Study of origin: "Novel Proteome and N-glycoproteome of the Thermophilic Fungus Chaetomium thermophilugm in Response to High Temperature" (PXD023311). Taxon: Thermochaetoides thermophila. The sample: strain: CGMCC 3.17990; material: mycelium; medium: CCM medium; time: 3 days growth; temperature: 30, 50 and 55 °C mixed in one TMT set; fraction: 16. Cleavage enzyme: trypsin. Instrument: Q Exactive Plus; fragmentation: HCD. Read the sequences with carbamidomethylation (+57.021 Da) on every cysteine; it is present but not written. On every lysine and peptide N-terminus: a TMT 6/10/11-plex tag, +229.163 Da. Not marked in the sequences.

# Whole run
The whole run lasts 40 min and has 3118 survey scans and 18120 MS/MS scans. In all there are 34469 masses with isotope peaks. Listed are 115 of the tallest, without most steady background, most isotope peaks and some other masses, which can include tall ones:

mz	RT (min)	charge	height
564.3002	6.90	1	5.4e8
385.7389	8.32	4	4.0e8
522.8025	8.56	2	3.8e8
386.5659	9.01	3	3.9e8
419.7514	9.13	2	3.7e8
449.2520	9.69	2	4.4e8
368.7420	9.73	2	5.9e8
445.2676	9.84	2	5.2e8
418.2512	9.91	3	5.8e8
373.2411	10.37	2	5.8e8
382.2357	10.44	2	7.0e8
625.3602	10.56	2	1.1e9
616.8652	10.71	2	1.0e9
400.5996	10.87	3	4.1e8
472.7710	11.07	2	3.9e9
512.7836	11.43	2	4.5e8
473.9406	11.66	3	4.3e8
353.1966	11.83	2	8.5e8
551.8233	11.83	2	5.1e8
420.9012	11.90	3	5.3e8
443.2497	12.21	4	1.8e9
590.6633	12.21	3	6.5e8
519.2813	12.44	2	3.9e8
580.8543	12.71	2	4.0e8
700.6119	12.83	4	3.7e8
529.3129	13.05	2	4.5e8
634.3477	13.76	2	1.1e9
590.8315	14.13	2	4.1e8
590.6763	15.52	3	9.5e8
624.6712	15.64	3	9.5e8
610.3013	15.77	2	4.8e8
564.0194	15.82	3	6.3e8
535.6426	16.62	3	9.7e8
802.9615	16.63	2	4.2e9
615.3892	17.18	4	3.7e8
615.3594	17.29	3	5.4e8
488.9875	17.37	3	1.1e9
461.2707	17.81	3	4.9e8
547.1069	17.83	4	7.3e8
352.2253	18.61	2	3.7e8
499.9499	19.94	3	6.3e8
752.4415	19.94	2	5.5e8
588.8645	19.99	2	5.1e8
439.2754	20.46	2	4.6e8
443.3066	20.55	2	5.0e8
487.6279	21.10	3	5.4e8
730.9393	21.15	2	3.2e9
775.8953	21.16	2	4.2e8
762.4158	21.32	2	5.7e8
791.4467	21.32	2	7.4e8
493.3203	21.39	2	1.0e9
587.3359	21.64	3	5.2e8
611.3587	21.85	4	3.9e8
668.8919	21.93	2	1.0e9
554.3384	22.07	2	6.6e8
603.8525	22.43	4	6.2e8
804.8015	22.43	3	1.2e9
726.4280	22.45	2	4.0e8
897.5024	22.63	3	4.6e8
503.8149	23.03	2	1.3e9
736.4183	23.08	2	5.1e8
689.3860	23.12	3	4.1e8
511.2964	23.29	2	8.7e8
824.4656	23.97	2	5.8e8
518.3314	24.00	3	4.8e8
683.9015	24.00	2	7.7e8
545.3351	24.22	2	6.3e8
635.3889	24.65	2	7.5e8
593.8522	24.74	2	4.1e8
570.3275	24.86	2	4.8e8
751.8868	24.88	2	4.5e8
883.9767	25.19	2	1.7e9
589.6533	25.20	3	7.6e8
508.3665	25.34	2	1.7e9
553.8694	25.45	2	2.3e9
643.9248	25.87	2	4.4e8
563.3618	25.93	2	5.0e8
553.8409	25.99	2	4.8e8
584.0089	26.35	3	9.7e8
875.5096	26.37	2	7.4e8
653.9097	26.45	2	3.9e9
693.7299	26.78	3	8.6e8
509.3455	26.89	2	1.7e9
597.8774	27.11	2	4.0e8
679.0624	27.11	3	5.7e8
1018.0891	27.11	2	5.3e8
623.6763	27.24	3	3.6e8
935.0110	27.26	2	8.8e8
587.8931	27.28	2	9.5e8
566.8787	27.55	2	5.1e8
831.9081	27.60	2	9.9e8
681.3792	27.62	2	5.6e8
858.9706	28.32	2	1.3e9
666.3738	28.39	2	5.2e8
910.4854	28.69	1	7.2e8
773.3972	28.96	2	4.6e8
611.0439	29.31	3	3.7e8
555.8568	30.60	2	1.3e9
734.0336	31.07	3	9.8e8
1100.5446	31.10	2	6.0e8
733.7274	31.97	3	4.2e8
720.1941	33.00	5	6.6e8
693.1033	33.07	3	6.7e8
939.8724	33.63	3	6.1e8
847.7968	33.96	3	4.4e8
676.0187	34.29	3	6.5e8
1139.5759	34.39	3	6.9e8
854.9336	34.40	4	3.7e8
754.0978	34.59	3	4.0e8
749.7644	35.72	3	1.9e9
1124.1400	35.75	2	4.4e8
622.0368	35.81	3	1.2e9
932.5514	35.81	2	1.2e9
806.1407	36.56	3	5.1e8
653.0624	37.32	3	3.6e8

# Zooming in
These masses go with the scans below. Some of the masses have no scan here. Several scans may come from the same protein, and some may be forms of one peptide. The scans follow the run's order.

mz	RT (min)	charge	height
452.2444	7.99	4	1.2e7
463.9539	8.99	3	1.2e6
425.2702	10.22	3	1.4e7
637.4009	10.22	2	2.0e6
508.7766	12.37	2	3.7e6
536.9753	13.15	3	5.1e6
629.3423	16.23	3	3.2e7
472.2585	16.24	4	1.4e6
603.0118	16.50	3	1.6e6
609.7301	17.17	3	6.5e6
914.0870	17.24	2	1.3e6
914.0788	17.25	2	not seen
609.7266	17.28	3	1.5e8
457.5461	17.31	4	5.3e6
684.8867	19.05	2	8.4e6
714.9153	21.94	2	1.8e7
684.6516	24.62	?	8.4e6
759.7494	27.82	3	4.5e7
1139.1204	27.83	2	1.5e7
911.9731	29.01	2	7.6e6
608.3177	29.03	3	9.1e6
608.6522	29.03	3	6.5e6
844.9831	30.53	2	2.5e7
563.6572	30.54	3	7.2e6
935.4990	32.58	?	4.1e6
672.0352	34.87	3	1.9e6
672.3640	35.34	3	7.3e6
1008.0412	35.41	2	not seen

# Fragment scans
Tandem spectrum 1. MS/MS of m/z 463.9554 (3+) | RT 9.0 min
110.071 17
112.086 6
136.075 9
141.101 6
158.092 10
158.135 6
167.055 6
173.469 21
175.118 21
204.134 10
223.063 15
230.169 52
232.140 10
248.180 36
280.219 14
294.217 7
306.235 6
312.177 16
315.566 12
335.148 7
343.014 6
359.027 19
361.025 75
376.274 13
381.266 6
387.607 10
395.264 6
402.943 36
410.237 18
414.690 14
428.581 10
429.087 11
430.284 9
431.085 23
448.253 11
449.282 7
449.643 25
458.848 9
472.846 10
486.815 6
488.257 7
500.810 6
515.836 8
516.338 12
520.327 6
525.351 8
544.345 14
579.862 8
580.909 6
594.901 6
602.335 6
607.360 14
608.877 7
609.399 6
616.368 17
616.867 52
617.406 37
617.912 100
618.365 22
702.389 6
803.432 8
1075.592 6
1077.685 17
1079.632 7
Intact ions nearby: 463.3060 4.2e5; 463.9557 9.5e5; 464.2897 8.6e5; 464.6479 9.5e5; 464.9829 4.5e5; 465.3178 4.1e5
Labelled peaks:
| m/z | ion |
|---|---|
| 175.118 | y1 +R |
| 232.140 | y2 +G |
| 488.257 | y5 +QGA |
| 702.389 | y7 +TL |
| 803.432 | y8 +T |
| 294.217 | b1 2+ +K |
| 395.264 | b3 2+ +TT |
| 515.836 | b5 2+ +LQ |
| 544.345 | b6 2+ +G |
| 579.862 | b7 2+ +A |
| 158.092 | y1-NH3 |
| 112.086 | immonium R-NH3 |
| 230.169 | whole tag |
Possible identities:
1. KTTLQGAGR (confidence 0.90)

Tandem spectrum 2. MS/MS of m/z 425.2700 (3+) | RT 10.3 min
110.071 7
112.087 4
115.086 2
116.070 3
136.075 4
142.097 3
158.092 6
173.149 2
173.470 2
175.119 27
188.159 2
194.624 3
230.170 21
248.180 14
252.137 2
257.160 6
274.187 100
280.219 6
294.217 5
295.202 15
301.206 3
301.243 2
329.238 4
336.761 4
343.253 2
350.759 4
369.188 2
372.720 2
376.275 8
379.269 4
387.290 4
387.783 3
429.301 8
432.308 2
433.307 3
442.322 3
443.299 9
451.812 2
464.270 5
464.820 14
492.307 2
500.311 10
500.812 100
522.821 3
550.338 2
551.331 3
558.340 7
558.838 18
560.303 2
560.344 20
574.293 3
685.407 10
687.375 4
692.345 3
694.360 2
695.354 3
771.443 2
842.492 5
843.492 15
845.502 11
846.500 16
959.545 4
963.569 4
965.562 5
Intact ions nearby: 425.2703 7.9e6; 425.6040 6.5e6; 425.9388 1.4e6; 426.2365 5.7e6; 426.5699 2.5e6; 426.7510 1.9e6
Labelled peaks:
| m/z | ion |
|---|---|
| 175.119 | y1 +R |
| 274.187 | y2 +V |
| 574.293 | y5 +GQD |
| 687.375 | y6 +L |
| 294.217 | b1 2+ +K |
| 350.759 | b2 2+ +L |
| 379.269 | b3 2+ +G |
| 443.299 | b4 2+ +Q |
| 500.812 | b5 2+ +D |
| 158.092 | y1-NH3 |
| 257.160 | y2-NH3 |
| 112.087 | immonium R-NH3 |
| 230.170 | whole tag |
Possible identities:
1. KLGQDVR (confidence 0.99)

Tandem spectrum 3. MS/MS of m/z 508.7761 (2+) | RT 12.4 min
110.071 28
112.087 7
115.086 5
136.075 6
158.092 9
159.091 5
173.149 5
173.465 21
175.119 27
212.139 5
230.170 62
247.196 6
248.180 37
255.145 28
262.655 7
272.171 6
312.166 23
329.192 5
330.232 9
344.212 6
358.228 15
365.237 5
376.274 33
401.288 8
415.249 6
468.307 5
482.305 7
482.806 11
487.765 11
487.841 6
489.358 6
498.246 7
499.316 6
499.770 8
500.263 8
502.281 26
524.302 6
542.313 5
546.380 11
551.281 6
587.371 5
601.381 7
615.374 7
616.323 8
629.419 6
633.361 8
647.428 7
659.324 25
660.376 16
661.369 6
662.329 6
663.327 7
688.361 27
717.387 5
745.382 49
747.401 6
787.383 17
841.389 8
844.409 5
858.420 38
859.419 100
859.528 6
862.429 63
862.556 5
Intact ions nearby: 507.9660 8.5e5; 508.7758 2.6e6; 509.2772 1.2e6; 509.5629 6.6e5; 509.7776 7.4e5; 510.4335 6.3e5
Labelled peaks:
| m/z | ion |
|---|---|
| 175.119 | y1 +R |
| 272.171 | y2 +P |
| 329.192 | y3 +G |
| 659.324 | y6 +GSW |
| 358.228 | b1 +Q |
| 415.249 | b2 +G |
| 502.281 | b3 +S |
| 688.361 | b4 +W |
| 745.382 | b5 +G |
| 158.092 | y1-NH3 |
| 255.145 | y2-NH3 |
| 312.166 | y3-NH3 |
| 498.246 | y4-NH3 |
| 330.232 | a1 |
| 717.387 | a5 |
| 499.770 | precursor-H2O 2+ |
| 500.263 | precursor-NH3 2+ |
| 112.087 | immonium R-NH3 |
| 159.091 | immonium W |
| 230.170 | whole tag |
Possible identities:
1. QGSWGPR (confidence 0.99)

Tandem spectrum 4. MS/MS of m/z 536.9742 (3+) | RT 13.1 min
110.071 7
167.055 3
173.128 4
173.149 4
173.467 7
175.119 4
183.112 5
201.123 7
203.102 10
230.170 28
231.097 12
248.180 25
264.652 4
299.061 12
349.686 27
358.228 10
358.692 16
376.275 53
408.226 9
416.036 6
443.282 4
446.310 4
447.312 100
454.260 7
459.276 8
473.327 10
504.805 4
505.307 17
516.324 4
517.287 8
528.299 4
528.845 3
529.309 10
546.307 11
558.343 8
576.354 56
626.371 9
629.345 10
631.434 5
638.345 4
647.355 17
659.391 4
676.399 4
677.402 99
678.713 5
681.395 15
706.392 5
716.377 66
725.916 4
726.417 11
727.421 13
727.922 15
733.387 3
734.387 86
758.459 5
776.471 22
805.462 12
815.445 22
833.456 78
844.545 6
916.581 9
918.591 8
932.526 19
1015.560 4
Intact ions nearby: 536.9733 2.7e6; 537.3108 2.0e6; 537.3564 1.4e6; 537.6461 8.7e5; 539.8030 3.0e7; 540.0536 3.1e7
Labelled peaks:
| m/z | ion |
|---|---|
| 376.275 | y1 +K |
| 447.312 | y2 +A |
| 576.354 | y3 +E |
| 677.402 | y4 +T |
| 776.471 | y5 +V |
| 358.228 | b1 +Q |
| 459.276 | b2 +T |
| 546.307 | b3 +S |
| 647.355 | b4 +T |
| 734.387 | b5 +S |
| 833.456 | b6 +V |
| 932.526 | b7 +V |
| 558.343 | y3-H2O |
| 659.391 | y4-H2O |
| 758.459 | y5-H2O |
| 528.299 | b3-H2O |
| 629.345 | b4-H2O |
| 716.377 | b5-H2O |
| 815.445 | b6-H2O |
| 1015.560 | b8-H2O |
| 706.392 | a5 |
| 805.462 | a6 |
| 173.128 | internal-VT-CO |
| 183.112 | internal-VT-H2O |
| 201.123 | internal-VT |
| 203.102 | internal-TE-CO |
| 231.097 | internal-TE |
| 230.170 | whole tag |
Possible identities:
1. QTSTSVVTEAK (confidence 0.90)

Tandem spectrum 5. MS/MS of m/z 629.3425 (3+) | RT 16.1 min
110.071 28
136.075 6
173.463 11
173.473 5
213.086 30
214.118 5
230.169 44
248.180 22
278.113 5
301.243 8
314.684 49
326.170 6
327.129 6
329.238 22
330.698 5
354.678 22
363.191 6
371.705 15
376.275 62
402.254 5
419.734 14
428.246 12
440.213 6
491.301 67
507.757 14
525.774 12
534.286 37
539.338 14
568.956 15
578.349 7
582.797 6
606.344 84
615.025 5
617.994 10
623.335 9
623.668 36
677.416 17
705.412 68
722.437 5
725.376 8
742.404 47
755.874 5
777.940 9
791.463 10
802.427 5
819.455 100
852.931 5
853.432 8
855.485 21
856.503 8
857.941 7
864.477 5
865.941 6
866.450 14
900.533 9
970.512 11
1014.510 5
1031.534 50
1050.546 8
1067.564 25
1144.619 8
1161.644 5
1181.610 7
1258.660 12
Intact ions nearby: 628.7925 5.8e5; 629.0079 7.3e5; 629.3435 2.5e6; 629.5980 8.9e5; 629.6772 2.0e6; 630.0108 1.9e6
Labelled peaks:
| m/z | ion |
|---|---|
| 376.275 | y1 +K |
| 491.301 | y2 +D |
| 314.684 | y3 2+ +H |
| 742.404 | y4 +N |
| 371.705 | y4 2+ |
| 855.485 | y5 +L |
| 428.246 | y5 2+ |
| 970.512 | y6 +D |
| 1067.564 | y7 +P |
| 534.286 | y7 2+ |
| 1181.610 | y8 +N |
| 329.238 | b1 +V |
| 606.344 | b3 +YN |
| 705.412 | b4 +V |
| 819.455 | b5 +N |
| 1031.534 | b7 +PD |
| 1144.619 | b8 +L |
| 1258.660 | b9 +N |
| 755.874 | b11 2+ +HD |
| 725.376 | y4-NH3 |
| 363.191 | y4-NH3 2+ |
| 419.734 | y5-NH3 2+ |
| 1050.546 | y7-NH3 |
| 525.774 | y7-NH3 2+ |
| 582.797 | y8-NH3 2+ |
| 802.427 | b5-NH3 |
| 1014.510 | b7-NH3 |
| 301.243 | a1 |
| 578.349 | a3 |
| 677.416 | a4 |
| 791.463 | a5 |
| 623.335 | precursor-H2O 3+ |
| 623.668 | precursor-NH3 3+ |
| 213.086 | internal-PD |
| 214.118 | internal-NV |
| 278.113 | internal-YN |
| 326.170 | internal-PDL |
| 327.129 | internal-NPD |
| 440.213 | internal-NPDL |
| 110.071 | immonium H |
| 136.075 | immonium Y |
| 230.169 | whole tag |
Possible identities:
1. VYNVNPDLNHDK (confidence 0.99)

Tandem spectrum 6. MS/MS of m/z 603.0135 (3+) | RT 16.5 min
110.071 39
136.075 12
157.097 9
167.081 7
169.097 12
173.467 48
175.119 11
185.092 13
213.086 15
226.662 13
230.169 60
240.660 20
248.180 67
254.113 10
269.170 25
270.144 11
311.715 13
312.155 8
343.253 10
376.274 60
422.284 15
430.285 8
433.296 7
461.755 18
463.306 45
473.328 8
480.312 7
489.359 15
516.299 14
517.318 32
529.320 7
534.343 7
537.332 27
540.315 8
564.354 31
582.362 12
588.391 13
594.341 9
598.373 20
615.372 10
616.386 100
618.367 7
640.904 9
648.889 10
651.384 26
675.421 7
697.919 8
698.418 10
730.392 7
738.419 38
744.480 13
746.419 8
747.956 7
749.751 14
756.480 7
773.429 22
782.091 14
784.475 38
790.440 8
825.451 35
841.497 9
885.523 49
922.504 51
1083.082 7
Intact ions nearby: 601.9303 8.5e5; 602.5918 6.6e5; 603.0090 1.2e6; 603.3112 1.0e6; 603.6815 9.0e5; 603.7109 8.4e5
Labelled peaks:
| m/z | ion |
|---|---|
| 376.274 | y1 +K |
| 463.306 | y2 +S |
| 564.354 | y3 +T |
| 651.384 | y4 +S |
| 738.419 | y5 +S |
| 825.451 | y6 +S |
| 922.504 | y7 +P |
| 461.755 | y7 2+ |
| 430.285 | b2 +SI |
| 517.318 | b3 +S |
| 616.386 | b4 +V |
| 784.475 | b6 +PA |
| 885.523 | b7 +T |
| 598.373 | b4-H2O |
| 588.391 | a4 |
| 756.480 | a6 |
| 157.097 | internal-PS-CO |
| 167.081 | internal-PS-H2O |
| 169.097 | internal-PA |
| 185.092 | internal-PS |
| 270.144 | internal-PAT |
| 230.169 | whole tag |
Possible identities:
1. SISVPATPSSSTSK (confidence 0.99)

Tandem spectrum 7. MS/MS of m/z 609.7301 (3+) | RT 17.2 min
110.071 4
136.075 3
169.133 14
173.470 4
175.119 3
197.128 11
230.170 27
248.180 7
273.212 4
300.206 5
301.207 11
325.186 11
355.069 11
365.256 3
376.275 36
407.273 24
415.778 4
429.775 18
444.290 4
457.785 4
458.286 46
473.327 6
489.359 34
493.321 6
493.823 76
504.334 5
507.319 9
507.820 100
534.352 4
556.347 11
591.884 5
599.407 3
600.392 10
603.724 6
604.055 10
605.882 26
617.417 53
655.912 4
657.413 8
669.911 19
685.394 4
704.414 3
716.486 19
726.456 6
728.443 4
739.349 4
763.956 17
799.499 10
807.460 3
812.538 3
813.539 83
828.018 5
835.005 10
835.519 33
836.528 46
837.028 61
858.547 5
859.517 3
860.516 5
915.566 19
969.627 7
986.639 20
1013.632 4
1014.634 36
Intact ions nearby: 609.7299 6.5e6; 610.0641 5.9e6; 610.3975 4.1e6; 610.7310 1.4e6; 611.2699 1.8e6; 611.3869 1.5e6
Labelled peaks:
| m/z | ion |
|---|---|
| 376.275 | y1 +K |
| 489.359 | y2 +L |
| 617.417 | y3 +Q |
| 716.486 | y4 +V |
| 813.539 | y5 +P |
| 407.273 | y5 2+ |
| 969.627 | y7 +GV |
| 301.207 | b1 +A |
| 365.256 | b3 2+ +KA |
| 858.547 | b4 +E |
| 429.775 | b4 2+ |
| 915.566 | b5 +G |
| 458.286 | b5 2+ |
| 1014.634 | b6 +V |
| 507.820 | b6 2+ |
| 556.347 | b7 2+ +P |
| 605.882 | b8 2+ +V |
| 669.911 | b9 2+ +Q |
| 726.456 | b10 2+ +L |
| 599.407 | y3-H2O |
| 600.392 | y3-NH3 |
| 273.212 | a1 |
| 986.639 | a6 |
| 603.724 | precursor-H2O 3+ |
| 604.055 | precursor-NH3 3+ |
| 169.133 | internal-VP-CO |
| 197.128 | internal-VP |
| 325.186 | internal-PVQ |
| 230.170 | whole tag |
Possible identities:
1. AKAEGVPVQLK (confidence 0.90)

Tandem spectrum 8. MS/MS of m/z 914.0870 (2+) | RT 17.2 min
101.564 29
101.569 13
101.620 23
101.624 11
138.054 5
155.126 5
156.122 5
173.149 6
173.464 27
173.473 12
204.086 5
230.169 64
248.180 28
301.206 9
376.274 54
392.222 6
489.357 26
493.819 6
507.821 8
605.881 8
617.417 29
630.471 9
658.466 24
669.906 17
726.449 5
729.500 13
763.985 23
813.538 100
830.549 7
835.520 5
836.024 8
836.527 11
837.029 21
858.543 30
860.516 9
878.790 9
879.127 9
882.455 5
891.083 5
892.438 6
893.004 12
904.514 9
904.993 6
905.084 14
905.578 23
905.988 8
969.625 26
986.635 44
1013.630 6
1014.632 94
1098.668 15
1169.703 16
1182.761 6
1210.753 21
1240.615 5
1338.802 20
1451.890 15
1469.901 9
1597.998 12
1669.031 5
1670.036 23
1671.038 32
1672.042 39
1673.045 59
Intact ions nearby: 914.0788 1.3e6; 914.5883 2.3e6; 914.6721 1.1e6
Same neutral mass as scan 7, in a different charge state and at about the same time. Shared peaks include scan 7's b8 2+, b9 2+, b10 2+, y1, y2, y3, y5 and y7.
Labelled peaks:
| m/z | ion |
|---|---|
| 376.274 | y1 +K |
| 489.357 | y2 +L |
| 617.417 | y3 +Q |
| 813.538 | y5 +PV |
| 969.625 | y7 +GV |
| 1098.668 | y8 +E |
| 1169.703 | y9 +A |
| 763.985 | y10 2+ +K |
| 301.206 | b1 +A |
| 658.466 | b2 +K |
| 729.500 | b3 +A |
| 858.543 | b4 +E |
| 1014.632 | b6 +GV |
| 507.821 | b6 2+ |
| 1210.753 | b8 +PV |
| 605.881 | b8 2+ |
| 1338.802 | b9 +Q |
| 669.906 | b9 2+ |
| 1451.890 | b10 +L |
| 726.449 | b10 2+ |
| 630.471 | a2 |
| 830.549 | a4 |
| 986.635 | a6 |
| 1182.761 | a8 |
| 905.084 | precursor-H2O 2+ |
| 905.578 | precursor-NH3 2+ |
| 230.169 | whole tag |
Possible identities:
1. AKAEGVPVQLK (confidence 0.99)

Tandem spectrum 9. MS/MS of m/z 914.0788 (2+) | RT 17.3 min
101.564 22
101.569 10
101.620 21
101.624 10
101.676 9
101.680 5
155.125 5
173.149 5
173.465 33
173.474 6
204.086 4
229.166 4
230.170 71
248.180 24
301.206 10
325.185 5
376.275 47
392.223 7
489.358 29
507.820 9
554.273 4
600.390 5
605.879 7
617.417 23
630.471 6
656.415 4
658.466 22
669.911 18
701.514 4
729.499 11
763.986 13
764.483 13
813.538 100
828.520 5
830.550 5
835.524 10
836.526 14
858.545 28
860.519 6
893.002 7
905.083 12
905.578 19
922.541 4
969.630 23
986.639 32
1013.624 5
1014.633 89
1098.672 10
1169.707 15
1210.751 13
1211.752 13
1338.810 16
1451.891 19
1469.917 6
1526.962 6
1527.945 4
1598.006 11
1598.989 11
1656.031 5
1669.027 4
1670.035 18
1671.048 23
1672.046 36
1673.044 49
Same precursor as scan 8 and at about the same time. Shared peaks include scan 8's y1, y2, y3, y5, y7, y8, y9 and y10 2+.
Labelled peaks:
| m/z | ion |
|---|---|
| 376.275 | y1 +K |
| 489.358 | y2 +L |
| 617.417 | y3 +Q |
| 813.538 | y5 +PV |
| 969.630 | y7 +GV |
| 1098.672 | y8 +E |
| 1169.707 | y9 +A |
| 1526.962 | y10 +K |
| 763.986 | y10 2+ |
| 301.206 | b1 +A |
| 658.466 | b2 +K |
| 729.499 | b3 +A |
| 858.545 | b4 +E |
| 1014.633 | b6 +GV |
| 507.820 | b6 2+ |
| 1210.751 | b8 +PV |
| 605.879 | b8 2+ |
| 1338.810 | b9 +Q |
| 669.911 | b9 2+ |
| 1451.891 | b10 +L |
| 600.390 | y3-NH3 |
| 630.471 | a2 |
| 830.550 | a4 |
| 986.639 | a6 |
| 905.083 | precursor-H2O 2+ |
| 905.578 | precursor-NH3 2+ |
| 325.185 | internal-PVQ |
| 230.170 | whole tag |
| 764.483 | y10 2+ iso1 |
| 1211.752 | b8 iso1 |
Possible identities:
1. AKAEGVPVQLK (confidence 0.90)

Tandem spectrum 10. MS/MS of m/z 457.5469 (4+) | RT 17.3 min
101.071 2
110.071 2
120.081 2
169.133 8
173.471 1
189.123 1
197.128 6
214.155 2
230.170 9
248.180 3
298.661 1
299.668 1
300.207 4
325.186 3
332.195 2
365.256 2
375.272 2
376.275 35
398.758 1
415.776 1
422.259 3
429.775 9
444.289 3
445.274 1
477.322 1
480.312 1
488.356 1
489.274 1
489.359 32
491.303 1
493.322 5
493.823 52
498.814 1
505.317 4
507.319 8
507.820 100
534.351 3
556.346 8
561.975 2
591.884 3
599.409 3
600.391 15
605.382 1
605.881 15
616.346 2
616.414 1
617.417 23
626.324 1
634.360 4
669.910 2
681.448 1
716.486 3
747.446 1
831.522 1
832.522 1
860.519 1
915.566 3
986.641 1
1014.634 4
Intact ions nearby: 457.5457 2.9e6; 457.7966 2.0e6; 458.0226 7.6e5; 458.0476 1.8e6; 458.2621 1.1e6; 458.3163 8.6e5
The same neutral mass as scan 8, at another charge and at about the same time. The peaks in common include scan 8's b6, b6 2+, b8 2+, b9 2+, y1, y2 and y3.
Labelled peaks:
| m/z | ion |
|---|---|
| 376.275 | y1 +K |
| 489.359 | y2 +L |
| 617.417 | y3 +Q |
| 716.486 | y4 +V |
| 365.256 | b3 2+ +AKA |
| 429.775 | b4 2+ +E |
| 915.566 | b5 +G |
| 1014.634 | b6 +V |
| 507.820 | b6 2+ |
| 556.346 | b7 2+ +P |
| 605.881 | b8 2+ +V |
| 669.910 | b9 2+ +Q |
| 599.409 | y3-H2O |
| 600.391 | y3-NH3 |
| 398.758 | y5-NH3 2+ |
| 498.814 | b6-H2O 2+ |
| 986.641 | a6 |
| 169.133 | internal-VP-CO |
| 197.128 | internal-VP |
| 325.186 | internal-PVQ |
| 101.071 | immonium Q |
| 230.170 | whole tag |
Possible identities:
1. AKAEGVPVQLK (confidence 0.99)

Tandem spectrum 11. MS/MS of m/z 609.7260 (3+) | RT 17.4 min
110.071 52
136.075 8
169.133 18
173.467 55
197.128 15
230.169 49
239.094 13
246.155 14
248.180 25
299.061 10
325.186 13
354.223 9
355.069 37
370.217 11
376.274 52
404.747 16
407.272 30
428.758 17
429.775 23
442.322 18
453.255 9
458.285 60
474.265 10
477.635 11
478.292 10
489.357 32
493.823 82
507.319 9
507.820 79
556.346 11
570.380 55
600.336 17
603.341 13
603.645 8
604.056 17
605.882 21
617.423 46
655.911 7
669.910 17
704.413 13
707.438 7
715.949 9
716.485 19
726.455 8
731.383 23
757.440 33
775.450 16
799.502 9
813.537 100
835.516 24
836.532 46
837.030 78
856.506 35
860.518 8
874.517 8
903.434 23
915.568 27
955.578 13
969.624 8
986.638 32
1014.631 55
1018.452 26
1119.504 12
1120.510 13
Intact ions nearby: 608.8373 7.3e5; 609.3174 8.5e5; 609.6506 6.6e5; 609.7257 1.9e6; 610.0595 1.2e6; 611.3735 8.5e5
Same neutral mass as scan 10, in a different charge state and at about the same time. Recurring here: that scan's b6, b6 2+, b7 2+, b8 2+, b9 2+, y1, y2 and y4.
Labelled peaks:
| m/z | ion |
|---|---|
| 376.274 | y1 +K |
| 489.357 | y2 +L |
| 716.485 | y4 +VQ |
| 813.537 | y5 +P |
| 407.272 | y5 2+ |
| 969.624 | y7 +GV |
| 429.775 | b4 2+ |
| 915.568 | b5 +G |
| 458.285 | b5 2+ |
| 1014.631 | b6 +V |
| 507.820 | b6 2+ |
| 556.346 | b7 2+ +P |
| 605.882 | b8 2+ +V |
| 669.910 | b9 2+ +Q |
| 726.455 | b10 2+ +L |
| 986.638 | a6 |
| 604.056 | precursor-NH3 3+ |
| 325.186 | internal-PVQ |
| 230.169 | whole tag |
Possible identities:
1. AKAEGVPVQLK (confidence 0.99)

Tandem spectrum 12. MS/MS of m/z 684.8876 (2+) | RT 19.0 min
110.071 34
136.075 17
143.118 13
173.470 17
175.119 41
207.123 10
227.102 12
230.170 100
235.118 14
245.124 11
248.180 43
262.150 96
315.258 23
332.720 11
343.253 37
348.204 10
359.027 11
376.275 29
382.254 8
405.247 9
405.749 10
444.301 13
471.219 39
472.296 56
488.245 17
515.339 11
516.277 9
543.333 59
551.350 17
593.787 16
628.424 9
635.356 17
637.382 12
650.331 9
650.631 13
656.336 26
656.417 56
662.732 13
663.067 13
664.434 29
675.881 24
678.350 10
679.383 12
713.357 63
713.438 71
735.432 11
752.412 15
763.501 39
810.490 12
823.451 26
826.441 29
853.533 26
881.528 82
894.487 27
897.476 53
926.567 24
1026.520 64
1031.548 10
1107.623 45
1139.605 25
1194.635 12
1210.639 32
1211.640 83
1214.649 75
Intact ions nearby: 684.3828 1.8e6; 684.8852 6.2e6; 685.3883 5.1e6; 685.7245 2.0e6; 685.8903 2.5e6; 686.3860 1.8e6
Labelled peaks:
| m/z | ion |
|---|---|
| 175.119 | y1 +R |
| 262.150 | y2 +S |
| 488.245 | y4 +PE |
| 656.336 | y6 +PA |
| 713.357 | y7 +G |
| 826.441 | y8 +L |
| 897.476 | y9 +A |
| 1026.520 | y10 +E |
| 343.253 | b1 +L |
| 472.296 | b2 +E |
| 543.333 | b3 +A |
| 656.417 | b4 +L |
| 713.438 | b5 +G |
| 810.490 | b6 +P |
| 881.528 | b7 +A |
| 1107.623 | b9 +PE |
| 245.124 | y2-NH3 |
| 471.219 | y4-NH3 |
| 315.258 | a1 |
| 444.301 | a2 |
| 515.339 | a3 |
| 628.424 | a4 |
| 853.533 | a7 |
| 675.881 | precursor-H2O 2+ |
| 227.102 | internal-PE |
| 230.170 | whole tag |
Possible identities:
1. LEALGPAPESR (confidence 0.99)

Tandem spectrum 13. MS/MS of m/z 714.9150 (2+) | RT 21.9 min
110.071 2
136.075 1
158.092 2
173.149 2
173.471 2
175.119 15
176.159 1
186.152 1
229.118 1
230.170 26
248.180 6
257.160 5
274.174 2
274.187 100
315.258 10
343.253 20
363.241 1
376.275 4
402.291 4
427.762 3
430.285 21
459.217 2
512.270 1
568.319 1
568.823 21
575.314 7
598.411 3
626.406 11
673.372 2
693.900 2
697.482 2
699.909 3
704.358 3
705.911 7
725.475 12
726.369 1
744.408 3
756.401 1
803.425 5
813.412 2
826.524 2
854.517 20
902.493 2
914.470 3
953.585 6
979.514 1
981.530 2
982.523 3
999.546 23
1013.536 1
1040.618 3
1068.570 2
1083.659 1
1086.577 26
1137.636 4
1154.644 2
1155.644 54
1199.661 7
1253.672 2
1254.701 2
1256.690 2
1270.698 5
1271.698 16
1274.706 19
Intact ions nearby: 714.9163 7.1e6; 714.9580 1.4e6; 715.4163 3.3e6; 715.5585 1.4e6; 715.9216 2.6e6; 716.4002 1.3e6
Labelled peaks:
| m/z | ion |
|---|---|
| 175.119 | y1 +R |
| 274.187 | y2 +V |
| 575.314 | y5 +VSD |
| 704.358 | y6 +E |
| 803.425 | y7 +V |
| 902.493 | y8 +V |
| 999.546 | y9 +P |
| 1086.577 | y10 +S |
| 343.253 | b1 +L |
| 430.285 | b2 +S |
| 626.406 | b4 +PV |
| 725.475 | b5 +V |
| 854.517 | b6 +E |
| 953.585 | b7 +V |
| 1040.618 | b8 +S |
| 1155.644 | b9 +D |
| 1254.701 | b10 +V |
| 158.092 | y1-NH3 |
| 257.160 | y2-NH3 |
| 459.217 | y4-NH3 |
| 981.530 | y9-H2O |
| 982.523 | y9-NH3 |
| 1068.570 | y10-H2O |
| 1137.636 | b9-H2O |
| 315.258 | a1 |
| 402.291 | a2 |
| 598.411 | a4 |
| 697.482 | a5 |
| 826.524 | a6 |
| 705.911 | precursor-H2O 2+ |
| 229.118 | internal-VE |
| 230.170 | whole tag |
Possible identities:
1. LSPVVEVSDVR (confidence 0.99)

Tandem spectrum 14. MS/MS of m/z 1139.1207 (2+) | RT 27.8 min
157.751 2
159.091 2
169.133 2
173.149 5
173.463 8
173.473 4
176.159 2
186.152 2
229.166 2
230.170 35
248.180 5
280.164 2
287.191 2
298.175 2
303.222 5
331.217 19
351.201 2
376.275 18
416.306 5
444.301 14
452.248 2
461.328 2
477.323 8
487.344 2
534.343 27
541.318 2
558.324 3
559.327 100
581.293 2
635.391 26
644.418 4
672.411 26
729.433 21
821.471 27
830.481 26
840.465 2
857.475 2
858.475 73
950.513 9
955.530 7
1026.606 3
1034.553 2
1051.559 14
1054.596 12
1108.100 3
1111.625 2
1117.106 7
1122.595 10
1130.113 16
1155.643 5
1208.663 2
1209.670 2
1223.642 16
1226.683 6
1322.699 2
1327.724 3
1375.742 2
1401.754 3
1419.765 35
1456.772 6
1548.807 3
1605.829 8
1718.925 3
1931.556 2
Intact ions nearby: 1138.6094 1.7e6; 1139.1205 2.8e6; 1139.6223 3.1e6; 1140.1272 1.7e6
Labelled peaks:
| m/z | ion |
|---|---|
| 376.275 | y1 +K |
| 477.323 | y2 +T |
| 534.343 | y3 +G |
| 635.391 | y4 +T |
| 821.471 | y5 +W |
| 950.513 | y6 +E |
| 1051.559 | y7 +T |
| 1122.595 | y8 +A |
| 1223.642 | y9 +T |
| 1419.765 | y11 +PV |
| 1548.807 | y12 +E |
| 1605.829 | y13 +G |
| 1718.925 | y14 +I |
| 331.217 | b1 +T |
| 444.301 | b2 +L |
| 559.327 | b3 +D |
| 672.411 | b4 +I |
| 729.433 | b5 +G |
| 858.475 | b6 +E |
| 955.530 | b7 +P |
| 1054.596 | b8 +V |
| 1155.643 | b9 +T |
| 1226.683 | b10 +A |
| 1327.724 | b11 +T |
| 1456.772 | b12 +E |
| 1401.754 | y11-H2O |
| 541.318 | b3-H2O |
| 840.465 | b6-H2O |
| 1208.663 | b10-H2O |
| 303.222 | a1 |
| 416.306 | a2 |
| 644.418 | a4 |
| 830.481 | a6 |
| 1026.606 | a8 |
| 1130.113 | precursor-H2O 2+ |
| 280.164 | internal-PVT-H2O |
| 298.175 | internal-PVT |
| 159.091 | immonium W |
| 230.170 | whole tag |
| 1209.670 | b10-H2O iso1 |
Possible identities:
1. TLDIGEPVTATEWTGTK (confidence 0.99)

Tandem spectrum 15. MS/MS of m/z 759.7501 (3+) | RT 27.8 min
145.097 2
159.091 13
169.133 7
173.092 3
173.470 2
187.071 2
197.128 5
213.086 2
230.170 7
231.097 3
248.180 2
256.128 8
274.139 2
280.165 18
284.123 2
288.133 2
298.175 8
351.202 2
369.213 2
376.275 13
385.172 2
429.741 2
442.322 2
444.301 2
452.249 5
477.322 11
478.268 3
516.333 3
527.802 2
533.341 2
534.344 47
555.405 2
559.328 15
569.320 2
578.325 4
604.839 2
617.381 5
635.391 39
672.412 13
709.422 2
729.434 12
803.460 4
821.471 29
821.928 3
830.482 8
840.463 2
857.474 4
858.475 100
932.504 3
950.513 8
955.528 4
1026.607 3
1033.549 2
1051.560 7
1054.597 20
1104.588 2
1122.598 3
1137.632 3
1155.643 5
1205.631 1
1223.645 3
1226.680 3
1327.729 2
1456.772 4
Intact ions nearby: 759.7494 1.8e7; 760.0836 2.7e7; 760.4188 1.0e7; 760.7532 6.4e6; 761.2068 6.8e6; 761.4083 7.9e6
The same neutral mass as scan 14, at another charge and at about the same time. Shared peaks include scan 14's y2, y3, y4, y5, y6, y7, y8 and y9.
Labelled peaks:
| m/z | ion |
|---|---|
| 376.275 | y1 +K |
| 477.322 | y2 +T |
| 534.344 | y3 +G |
| 635.391 | y4 +T |
| 821.471 | y5 +W |
| 950.513 | y6 +E |
| 1051.560 | y7 +T |
| 1122.598 | y8 +A |
| 1223.645 | y9 +T |
| 444.301 | b2 +TL |
| 559.328 | b3 +D |
| 672.412 | b4 +I |
| 729.434 | b5 +G |
| 858.475 | b6 +E |
| 955.528 | b7 +P |
| 1054.597 | b8 +V |
| 1155.643 | b9 +T |
| 1226.680 | b10 +A |
| 1327.729 | b11 +T |
| 1456.772 | b12 +E |
| 516.333 | y3-H2O |
| 617.381 | y4-H2O |
| 803.460 | y5-H2O |
| 932.504 | y6-H2O |
| 1033.549 | y7-H2O |
| 1104.588 | y8-H2O |
| 1205.631 | y9-H2O |
| 840.463 | b6-H2O |
| 1137.632 | b9-H2O |
| 830.482 | a6 |
| 1026.607 | a8 |
| 145.097 | internal-TA-CO |
| 169.133 | internal-PV-CO |
| 173.092 | internal-TA |
| 187.071 | internal-GE |
| 197.128 | internal-PV |
| 213.086 | internal-TE-H2O |
| 231.097 | internal-TE |
| 256.128 | internal-TAT-H2O |
| 274.139 | internal-TAT |
| 280.165 | internal-PVT-H2O |
| 284.123 | internal-GEP |
| 288.133 | internal-WT |
| 298.175 | internal-PVT |
| 369.213 | internal-PVTA |
| 159.091 | immonium W |
| 230.170 | whole tag |
Possible identities:
1. TLDIGEPVTATEWTGTK (confidence 0.99)

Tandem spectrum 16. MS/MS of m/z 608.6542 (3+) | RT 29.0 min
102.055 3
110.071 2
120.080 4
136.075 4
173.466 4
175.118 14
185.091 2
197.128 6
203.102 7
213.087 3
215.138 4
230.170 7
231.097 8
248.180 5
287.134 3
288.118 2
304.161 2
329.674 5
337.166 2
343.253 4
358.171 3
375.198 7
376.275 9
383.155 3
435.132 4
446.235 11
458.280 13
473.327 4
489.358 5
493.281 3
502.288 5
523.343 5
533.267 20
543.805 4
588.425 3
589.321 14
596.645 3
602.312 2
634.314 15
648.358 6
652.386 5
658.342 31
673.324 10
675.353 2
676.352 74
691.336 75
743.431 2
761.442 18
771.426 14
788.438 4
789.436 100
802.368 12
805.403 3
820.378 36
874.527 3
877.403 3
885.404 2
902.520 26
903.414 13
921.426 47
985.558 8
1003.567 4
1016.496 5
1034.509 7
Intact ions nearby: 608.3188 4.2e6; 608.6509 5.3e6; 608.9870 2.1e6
Labelled peaks:
| m/z | ion |
|---|---|
| 175.118 | y1 +R |
| 304.161 | y2 +E |
| 375.198 | y3 +A |
| 446.235 | y4 +A |
| 533.267 | y5 +S |
| 634.314 | y6 +T |
| 691.336 | y7 +G |
| 820.378 | y8 +E |
| 921.426 | y9 +T |
| 1034.509 | y10 +L |
| 343.253 | b1 +I |
| 458.280 | b2 +D |
| 589.321 | b3 +M |
| 676.352 | b4 +S |
| 789.436 | b5 +L |
| 902.520 | b6 +L |
| 1003.567 | b7 +T |
| 287.134 | y2-NH3 |
| 358.171 | y3-NH3 |
| 673.324 | y7-H2O |
| 337.166 | y7-H2O 2+ |
| 802.368 | y8-H2O |
| 903.414 | y9-H2O |
| 1016.496 | y10-H2O |
| 658.342 | b4-H2O |
| 771.426 | b5-H2O |
| 985.558 | b7-H2O |
| 648.358 | a4 |
| 761.442 | a5 |
| 874.527 | a6 |
| 602.312 | precursor-H2O 3+ |
| 197.128 | internal-LT-H2O |
| 203.102 | internal-TE-CO |
| 213.087 | internal-TE-H2O |
| 215.138 | internal-LT |
| 231.097 | internal-TE |
| 288.118 | internal-TEG |
| 102.055 | immonium E |
| 230.170 | whole tag |
Possible identities:
1. IDMSLLTEGTSAAER as its M+1 isotope (confidence 0.99)

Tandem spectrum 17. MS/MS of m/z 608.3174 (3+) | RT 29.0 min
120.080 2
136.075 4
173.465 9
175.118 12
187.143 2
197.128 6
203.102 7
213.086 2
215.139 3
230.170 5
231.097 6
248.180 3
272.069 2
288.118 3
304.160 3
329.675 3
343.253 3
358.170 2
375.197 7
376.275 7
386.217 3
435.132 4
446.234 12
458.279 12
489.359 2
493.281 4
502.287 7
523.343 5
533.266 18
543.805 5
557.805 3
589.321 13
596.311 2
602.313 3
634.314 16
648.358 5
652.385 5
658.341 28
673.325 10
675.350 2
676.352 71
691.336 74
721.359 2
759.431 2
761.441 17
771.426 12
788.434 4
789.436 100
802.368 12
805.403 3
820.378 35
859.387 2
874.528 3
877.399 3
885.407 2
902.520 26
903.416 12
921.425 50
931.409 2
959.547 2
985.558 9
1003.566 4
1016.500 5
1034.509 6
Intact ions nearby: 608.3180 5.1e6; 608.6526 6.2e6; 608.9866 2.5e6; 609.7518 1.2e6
Labelled peaks:
| m/z | ion |
|---|---|
| 175.118 | y1 +R |
| 304.160 | y2 +E |
| 375.197 | y3 +A |
| 446.234 | y4 +A |
| 533.266 | y5 +S |
| 634.314 | y6 +T |
| 691.336 | y7 +G |
| 820.378 | y8 +E |
| 921.425 | y9 +T |
| 1034.509 | y10 +L |
| 343.253 | b1 +I |
| 458.279 | b2 +D |
| 589.321 | b3 +M |
| 676.352 | b4 +S |
| 789.436 | b5 +L |
| 902.520 | b6 +L |
| 1003.566 | b7 +T |
| 358.170 | y3-NH3 |
| 673.325 | y7-H2O |
| 802.368 | y8-H2O |
| 903.416 | y9-H2O |
| 1016.500 | y10-H2O |
| 658.341 | b4-H2O |
| 771.426 | b5-H2O |
| 985.558 | b7-H2O |
| 648.358 | a4 |
| 761.441 | a5 |
| 874.528 | a6 |
| 602.313 | precursor-H2O 3+ |
| 187.143 | internal-LT-CO |
| 197.128 | internal-LT-H2O |
| 203.102 | internal-TE-CO |
| 213.086 | internal-TE-H2O |
| 215.139 | internal-LT |
| 231.097 | internal-TE |
| 288.118 | internal-TEG |
| 230.170 | whole tag |
Possible identities:
1. IDMSLLTEGTSAAER (confidence 0.99)

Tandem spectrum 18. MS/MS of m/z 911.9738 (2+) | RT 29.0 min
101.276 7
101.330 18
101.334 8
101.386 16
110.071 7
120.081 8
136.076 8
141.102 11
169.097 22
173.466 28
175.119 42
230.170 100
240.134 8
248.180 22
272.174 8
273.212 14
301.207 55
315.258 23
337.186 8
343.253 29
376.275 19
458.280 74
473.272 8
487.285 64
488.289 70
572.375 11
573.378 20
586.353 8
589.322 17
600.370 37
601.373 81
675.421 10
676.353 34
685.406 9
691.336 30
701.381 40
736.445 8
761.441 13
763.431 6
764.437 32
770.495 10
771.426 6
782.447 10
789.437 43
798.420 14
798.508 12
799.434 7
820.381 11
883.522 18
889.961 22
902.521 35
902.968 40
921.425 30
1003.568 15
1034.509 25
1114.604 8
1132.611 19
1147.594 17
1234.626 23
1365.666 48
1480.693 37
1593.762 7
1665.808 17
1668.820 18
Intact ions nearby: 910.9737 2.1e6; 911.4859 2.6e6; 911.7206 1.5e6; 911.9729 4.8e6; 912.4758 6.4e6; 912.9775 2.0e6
The same neutral mass as scan 17, in a different charge state and at about the same time. Shared peaks include that scan's b5, b6, b7, y1, y7, y8, y9 and y10.
Labelled peaks:
| m/z | ion |
|---|---|
| 175.119 | y1 +R |
| 691.336 | y7 |
| 820.381 | y8 +E |
| 921.425 | y9 +T |
| 1034.509 | y10 +L |
| 1147.594 | y11 +L |
| 1234.626 | y12 +S |
| 1365.666 | y13 +M |
| 1480.693 | y14 +D |
| 343.253 | b1 +I |
| 458.280 | b2 +D |
| 589.322 | b3 +M |
| 676.353 | b4 +S |
| 789.437 | b5 +L |
| 902.521 | b6 +L |
| 1003.568 | b7 +T |
| 1132.611 | b8 +E |
| 771.426 | b5-H2O |
| 1114.604 | b8-H2O |
| 315.258 | a1 |
| 761.441 | a5 |
| 902.968 | precursor-H2O 2+ |
| 230.170 | whole tag |
Possible identities:
1. IDMSLLTEGTSAAER (confidence 0.99)

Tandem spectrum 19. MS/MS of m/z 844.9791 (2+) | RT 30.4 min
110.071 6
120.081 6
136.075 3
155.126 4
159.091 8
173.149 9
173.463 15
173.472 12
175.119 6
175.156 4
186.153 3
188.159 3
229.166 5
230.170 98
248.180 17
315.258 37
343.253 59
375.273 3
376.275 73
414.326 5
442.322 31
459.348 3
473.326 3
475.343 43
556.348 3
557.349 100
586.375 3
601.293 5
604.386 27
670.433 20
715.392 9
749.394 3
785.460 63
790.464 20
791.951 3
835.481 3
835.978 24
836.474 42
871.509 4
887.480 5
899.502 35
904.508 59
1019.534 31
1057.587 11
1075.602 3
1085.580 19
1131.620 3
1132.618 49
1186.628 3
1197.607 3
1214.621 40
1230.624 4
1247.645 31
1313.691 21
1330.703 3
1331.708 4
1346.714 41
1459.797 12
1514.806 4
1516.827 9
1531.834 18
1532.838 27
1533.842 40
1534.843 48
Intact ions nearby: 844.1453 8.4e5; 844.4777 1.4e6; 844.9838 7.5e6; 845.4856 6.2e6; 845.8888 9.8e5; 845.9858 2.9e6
Labelled peaks:
| m/z | ion |
|---|---|
| 376.275 | y1 +K |
| 475.343 | y2 +V |
| 604.386 | y3 +E |
| 790.464 | y4 +W |
| 904.508 | y5 +N |
| 1019.534 | y6 +D |
| 1132.618 | y7 +I |
| 1247.645 | y8 +D |
| 1346.714 | y9 +V |
| 343.253 | b1 +I |
| 442.322 | b2 +V |
| 557.349 | b3 +D |
| 670.433 | b4 +I |
| 785.460 | b5 +D |
| 899.502 | b6 +N |
| 1085.580 | b7 +W |
| 1214.621 | b8 +E |
| 1313.691 | b9 +V |
| 586.375 | y3-H2O |
| 887.480 | y5-NH3 |
| 1230.624 | y8-NH3 |
| 1197.607 | b8-NH3 |
| 315.258 | a1 |
| 414.326 | a2 |
| 871.509 | a6 |
| 1057.587 | a7 |
| 1186.628 | a8 |
| 835.978 | precursor-H2O 2+ |
| 836.474 | precursor-NH3 2+ |
| 159.091 | immonium W |
| 230.170 | whole tag |
Possible identities:
1. IVDIDNWEVK (confidence 0.99)

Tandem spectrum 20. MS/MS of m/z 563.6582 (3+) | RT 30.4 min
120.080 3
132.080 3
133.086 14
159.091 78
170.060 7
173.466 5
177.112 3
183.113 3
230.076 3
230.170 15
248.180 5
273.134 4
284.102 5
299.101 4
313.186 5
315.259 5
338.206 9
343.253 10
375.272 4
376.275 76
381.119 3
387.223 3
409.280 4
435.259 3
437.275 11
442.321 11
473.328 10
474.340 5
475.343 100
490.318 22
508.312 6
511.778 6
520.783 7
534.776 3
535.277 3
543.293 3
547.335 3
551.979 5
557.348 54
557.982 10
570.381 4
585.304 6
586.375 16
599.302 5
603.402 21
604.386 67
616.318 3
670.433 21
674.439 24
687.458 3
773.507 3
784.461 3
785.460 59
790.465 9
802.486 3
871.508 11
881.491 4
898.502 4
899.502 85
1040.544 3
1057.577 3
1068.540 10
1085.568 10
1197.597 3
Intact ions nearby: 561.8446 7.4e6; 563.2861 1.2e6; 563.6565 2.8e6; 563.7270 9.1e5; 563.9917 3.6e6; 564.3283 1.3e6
Same neutral mass as scan 19, in a different charge state and at about the same time. Recurring here: that scan's b3, b4, b5, b6, y1, y2, y3 and y4.
Labelled peaks:
| m/z | ion |
|---|---|
| 376.275 | y1 +K |
| 475.343 | y2 +V |
| 604.386 | y3 +E |
| 790.465 | y4 +W |
| 343.253 | b1 +I |
| 442.321 | b2 +V |
| 557.348 | b3 +D |
| 670.433 | b4 +I |
| 785.460 | b5 +D |
| 899.502 | b6 +N |
| 586.375 | y3-H2O |
| 387.223 | y4-NH3 2+ |
| 881.491 | b6-H2O |
| 1197.597 | b8-NH3 |
| 315.259 | a1 |
| 871.508 | a6 |
| 557.982 | precursor-NH3 3+ |
| 230.076 | internal-DN |
| 159.091 | immonium W |
| 230.170 | whole tag |
Possible identities:
1. IVDIDNWEVK (confidence 0.99)

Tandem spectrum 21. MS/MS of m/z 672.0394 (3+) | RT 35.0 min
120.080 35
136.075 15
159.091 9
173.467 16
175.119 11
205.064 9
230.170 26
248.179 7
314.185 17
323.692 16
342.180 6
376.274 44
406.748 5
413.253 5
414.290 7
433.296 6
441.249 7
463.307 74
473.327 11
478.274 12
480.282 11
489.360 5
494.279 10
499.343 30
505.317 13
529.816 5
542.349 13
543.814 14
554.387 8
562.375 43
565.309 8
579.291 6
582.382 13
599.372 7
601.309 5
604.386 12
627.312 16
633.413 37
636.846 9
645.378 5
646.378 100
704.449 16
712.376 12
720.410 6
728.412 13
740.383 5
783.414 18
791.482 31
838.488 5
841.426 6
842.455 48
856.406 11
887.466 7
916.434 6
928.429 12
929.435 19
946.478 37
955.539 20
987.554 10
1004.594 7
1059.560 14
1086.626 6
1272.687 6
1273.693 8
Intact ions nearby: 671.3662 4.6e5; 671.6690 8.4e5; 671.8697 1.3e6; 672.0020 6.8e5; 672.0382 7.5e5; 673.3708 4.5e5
Labelled peaks:
| m/z | ion |
|---|---|
| 175.119 | y1 +R |
| 478.274 | y4 +GFV |
| 565.309 | y5 +S |
| 712.376 | y6 +F |
| 783.414 | y7 +A |
| 946.478 | y8 +Y |
| 1059.560 | y9 +I |
| 414.290 | b2 +AI |
| 542.349 | b3 +Q |
| 599.372 | b4 +G |
| 728.412 | b5 +E |
| 842.455 | b6 +N |
| 955.539 | b7 +I |
| 120.080 | immonium F |
| 136.075 | immonium Y |
| 230.170 | whole tag |
Possible identities:
1. AIQGENIIYAFSGFVR (confidence 0.90)

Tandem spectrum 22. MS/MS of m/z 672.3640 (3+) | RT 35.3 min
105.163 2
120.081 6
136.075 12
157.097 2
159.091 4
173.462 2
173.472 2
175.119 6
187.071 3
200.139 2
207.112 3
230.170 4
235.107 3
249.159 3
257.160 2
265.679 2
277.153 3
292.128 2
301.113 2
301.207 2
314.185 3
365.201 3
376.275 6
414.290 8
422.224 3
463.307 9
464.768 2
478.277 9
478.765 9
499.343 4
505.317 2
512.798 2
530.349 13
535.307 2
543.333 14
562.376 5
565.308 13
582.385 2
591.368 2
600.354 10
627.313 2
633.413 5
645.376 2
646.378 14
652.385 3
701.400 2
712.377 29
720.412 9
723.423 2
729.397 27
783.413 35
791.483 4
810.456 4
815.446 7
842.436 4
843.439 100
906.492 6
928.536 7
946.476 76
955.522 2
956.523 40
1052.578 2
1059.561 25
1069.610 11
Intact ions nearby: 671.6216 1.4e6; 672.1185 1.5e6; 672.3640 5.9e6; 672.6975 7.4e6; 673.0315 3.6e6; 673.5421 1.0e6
Against scan 21, the neutral mass is about 0.97 Da heavier. Shared peaks include scan 21's b2, y1, y4, y5, y6, y7, y8 and y9. Moved by the same mass: scan 21's b3 to 543.333, b4 to 600.354, b5 to 729.397, b6 to 843.439, b7 to 956.523.
Labelled peaks:
| m/z | ion |
|---|---|
| 175.119 | y1 +R |
| 478.277 | y4 +GFV |
| 565.308 | y5 +S |
| 712.377 | y6 +F |
| 783.413 | y7 +A |
| 946.476 | y8 +Y |
| 1059.561 | y9 +I |
| 301.207 | b1 +A |
| 414.290 | b2 +I |
| 543.333 | b3 +Q[Deamidated] |
| 600.354 | b4 +G |
| 729.397 | b5 +E |
| 843.439 | b6 +N |
| 956.523 | b7 +I |
| 1069.610 | b8 +I |
| 257.160 | y2-NH3 |
| 1052.578 | b8-NH3 |
| 701.400 | a5 |
| 815.446 | a6 |
| 187.071 | internal-Q[Deamidated]G |
| 207.112 | internal-YA-CO |
| 235.107 | internal-YA |
| 249.159 | internal-IY-CO |
| 277.153 | internal-IY |
| 292.128 | internal-FSG |
| 301.113 | internal-GEN |
| 120.081 | immonium F |
| 136.075 | immonium Y |
| 230.170 | whole tag |
Possible identities:
1. AIQ[Deamidated]GENIIYAFSGFVR (confidence 0.99)

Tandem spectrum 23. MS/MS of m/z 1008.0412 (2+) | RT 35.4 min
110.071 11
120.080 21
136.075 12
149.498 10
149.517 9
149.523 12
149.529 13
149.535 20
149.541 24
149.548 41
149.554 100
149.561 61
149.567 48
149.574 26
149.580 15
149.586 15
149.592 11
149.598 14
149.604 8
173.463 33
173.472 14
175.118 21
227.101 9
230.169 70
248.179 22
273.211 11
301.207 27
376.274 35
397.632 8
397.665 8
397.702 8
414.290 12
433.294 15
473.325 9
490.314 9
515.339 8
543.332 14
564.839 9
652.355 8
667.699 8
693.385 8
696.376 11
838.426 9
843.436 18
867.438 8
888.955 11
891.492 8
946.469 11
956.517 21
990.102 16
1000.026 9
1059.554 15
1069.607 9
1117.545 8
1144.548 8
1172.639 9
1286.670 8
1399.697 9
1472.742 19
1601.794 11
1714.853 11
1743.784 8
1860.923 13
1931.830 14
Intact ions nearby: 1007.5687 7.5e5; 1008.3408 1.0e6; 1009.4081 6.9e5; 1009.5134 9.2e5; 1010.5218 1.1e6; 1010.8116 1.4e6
The same neutral mass as scan 22, at another charge and at about the same time. Recurring here: scan 22's b2, b3, b6, b7, b8, y1, y8 and y9.
Labelled peaks:
| m/z | ion |
|---|---|
| 175.118 | y1 +R |
| 946.469 | y8 |
| 1059.554 | y9 +I |
| 1172.639 | y10 +I |
| 1286.670 | y11 +N |
| 1472.742 | y13 +GE |
| 1601.794 | y14 +Q[Deamidated] |
| 1714.853 | y15 +I |
| 301.207 | b1 +A |
| 414.290 | b2 +I |
| 543.332 | b3 +Q[Deamidated] |
| 843.436 | b6 +GEN |
| 956.517 | b7 +I |
| 1069.607 | b8 +I |
| 273.211 | a1 |
| 515.339 | a3 |
| 120.080 | immonium F |
| 136.075 | immonium Y |
| 230.169 | whole tag |
Possible identities:
1. AIQ[Deamidated]GENIIYAFSGFVR (confidence 0.99)

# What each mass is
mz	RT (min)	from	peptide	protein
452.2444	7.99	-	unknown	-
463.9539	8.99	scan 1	KTTLQGAGR	Karyogamy protein (G0SGT2)
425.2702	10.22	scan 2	KLGQDVR	DNA replication licensing factor MCM4 (G0SCG6)
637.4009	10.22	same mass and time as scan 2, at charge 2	KLGQDVR	DNA replication licensing factor MCM4 (G0SCG6)
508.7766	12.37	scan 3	QGSWGPR	Uncharacterized protein (G0S3Y5)
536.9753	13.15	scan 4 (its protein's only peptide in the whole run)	QTSTSVVTEAK	CRAL-TRIO domain-containing protein (G0S7Y8) (rests on one peptide)
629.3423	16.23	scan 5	VYNVNPDLNHDK	1,3-beta-glucanosyltransferase (G0S249)
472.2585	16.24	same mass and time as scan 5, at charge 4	VYNVNPDLNHDK	1,3-beta-glucanosyltransferase (G0S249)
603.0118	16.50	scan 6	SISVPATPSSSTSK	Karyogamy protein (G0SGT2)
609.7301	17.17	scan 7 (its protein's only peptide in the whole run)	AKAEGVPVQLK	60S ribosomal protein l21-like protein (G0S0Z3) (rests on one peptide)
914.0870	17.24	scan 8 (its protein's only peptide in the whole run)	AKAEGVPVQLK	60S ribosomal protein l21-like protein (G0S0Z3) (rests on one peptide)
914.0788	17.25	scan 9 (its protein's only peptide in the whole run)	AKAEGVPVQLK	60S ribosomal protein l21-like protein (G0S0Z3) (rests on one peptide)
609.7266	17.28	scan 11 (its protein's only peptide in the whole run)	AKAEGVPVQLK	60S ribosomal protein l21-like protein (G0S0Z3) (rests on one peptide)
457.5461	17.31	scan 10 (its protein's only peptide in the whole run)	AKAEGVPVQLK	60S ribosomal protein l21-like protein (G0S0Z3) (rests on one peptide)
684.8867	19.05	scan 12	LEALGPAPESR	Uncharacterized protein (G0S3Y5)
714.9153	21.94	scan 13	LSPVVEVSDVR	DNA replication licensing factor MCM4 (G0SCG6)
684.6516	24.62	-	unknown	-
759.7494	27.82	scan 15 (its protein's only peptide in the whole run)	TLDIGEPVTATEWTGTK	Pre-mRNA-processing factor 19 (G0SFY0) (rests on one peptide)
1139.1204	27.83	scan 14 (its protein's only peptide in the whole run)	TLDIGEPVTATEWTGTK	Pre-mRNA-processing factor 19 (G0SFY0) (rests on one peptide)
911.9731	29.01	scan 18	IDMSLLTEGTSAAER	DNA replication licensing factor MCM4 (G0SCG6)
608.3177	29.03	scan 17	IDMSLLTEGTSAAER	DNA replication licensing factor MCM4 (G0SCG6)
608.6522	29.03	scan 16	IDMSLLTEGTSAAER as its M+1 isotope	DNA replication licensing factor MCM4 (G0SCG6)
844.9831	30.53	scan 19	IVDIDNWEVK	1,3-beta-glucanosyltransferase (G0S249)
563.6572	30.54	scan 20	IVDIDNWEVK	1,3-beta-glucanosyltransferase (G0S249)
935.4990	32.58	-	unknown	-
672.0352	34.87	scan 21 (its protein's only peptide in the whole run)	AIQGENIIYAFSGFVR	40S ribosomal protein S21-like protein (G0SI21) (rests on one peptide)
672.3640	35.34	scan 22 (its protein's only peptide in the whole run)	AIQ[Deamidated]GENIIYAFSGFVR	40S ribosomal protein S21-like protein (G0SI21) (rests on one peptide)
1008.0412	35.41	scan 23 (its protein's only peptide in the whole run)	AIQ[Deamidated]GENIIYAFSGFVR	40S ribosomal protein S21-like protein (G0SI21) (rests on one peptide)

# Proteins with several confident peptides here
- Scans 1 and 6: 2 peptides of Karyogamy protein (CTHT_0067470, G0SGT2, Chaetomium thermophilum). These scans cover residues 1047-1069 of its 1302 residues.
- Scans 2, 13, 16, 17 and 18: 3 peptides of DNA replication licensing factor MCM4 (CTHT_0057150, G0SCG6, Chaetomium thermophilum). These scans cover residues 859-865, 893-903 and 924-938 of its 1017 residues.
- Scans 3 and 12: 2 peptides of Uncharacterized protein (CTHT_0039320, G0S3Y5, Chaetomium thermophilum). These scans cover residues 519-525 and 595-605 of its 1262 residues.
- Scans 5, 19 and 20: 2 peptides of 1,3-beta-glucanosyltransferase (CTHT_0015980, G0S249, Chaetomium thermophilum). These scans cover residues 84-95 and 394-403 of its 482 residues.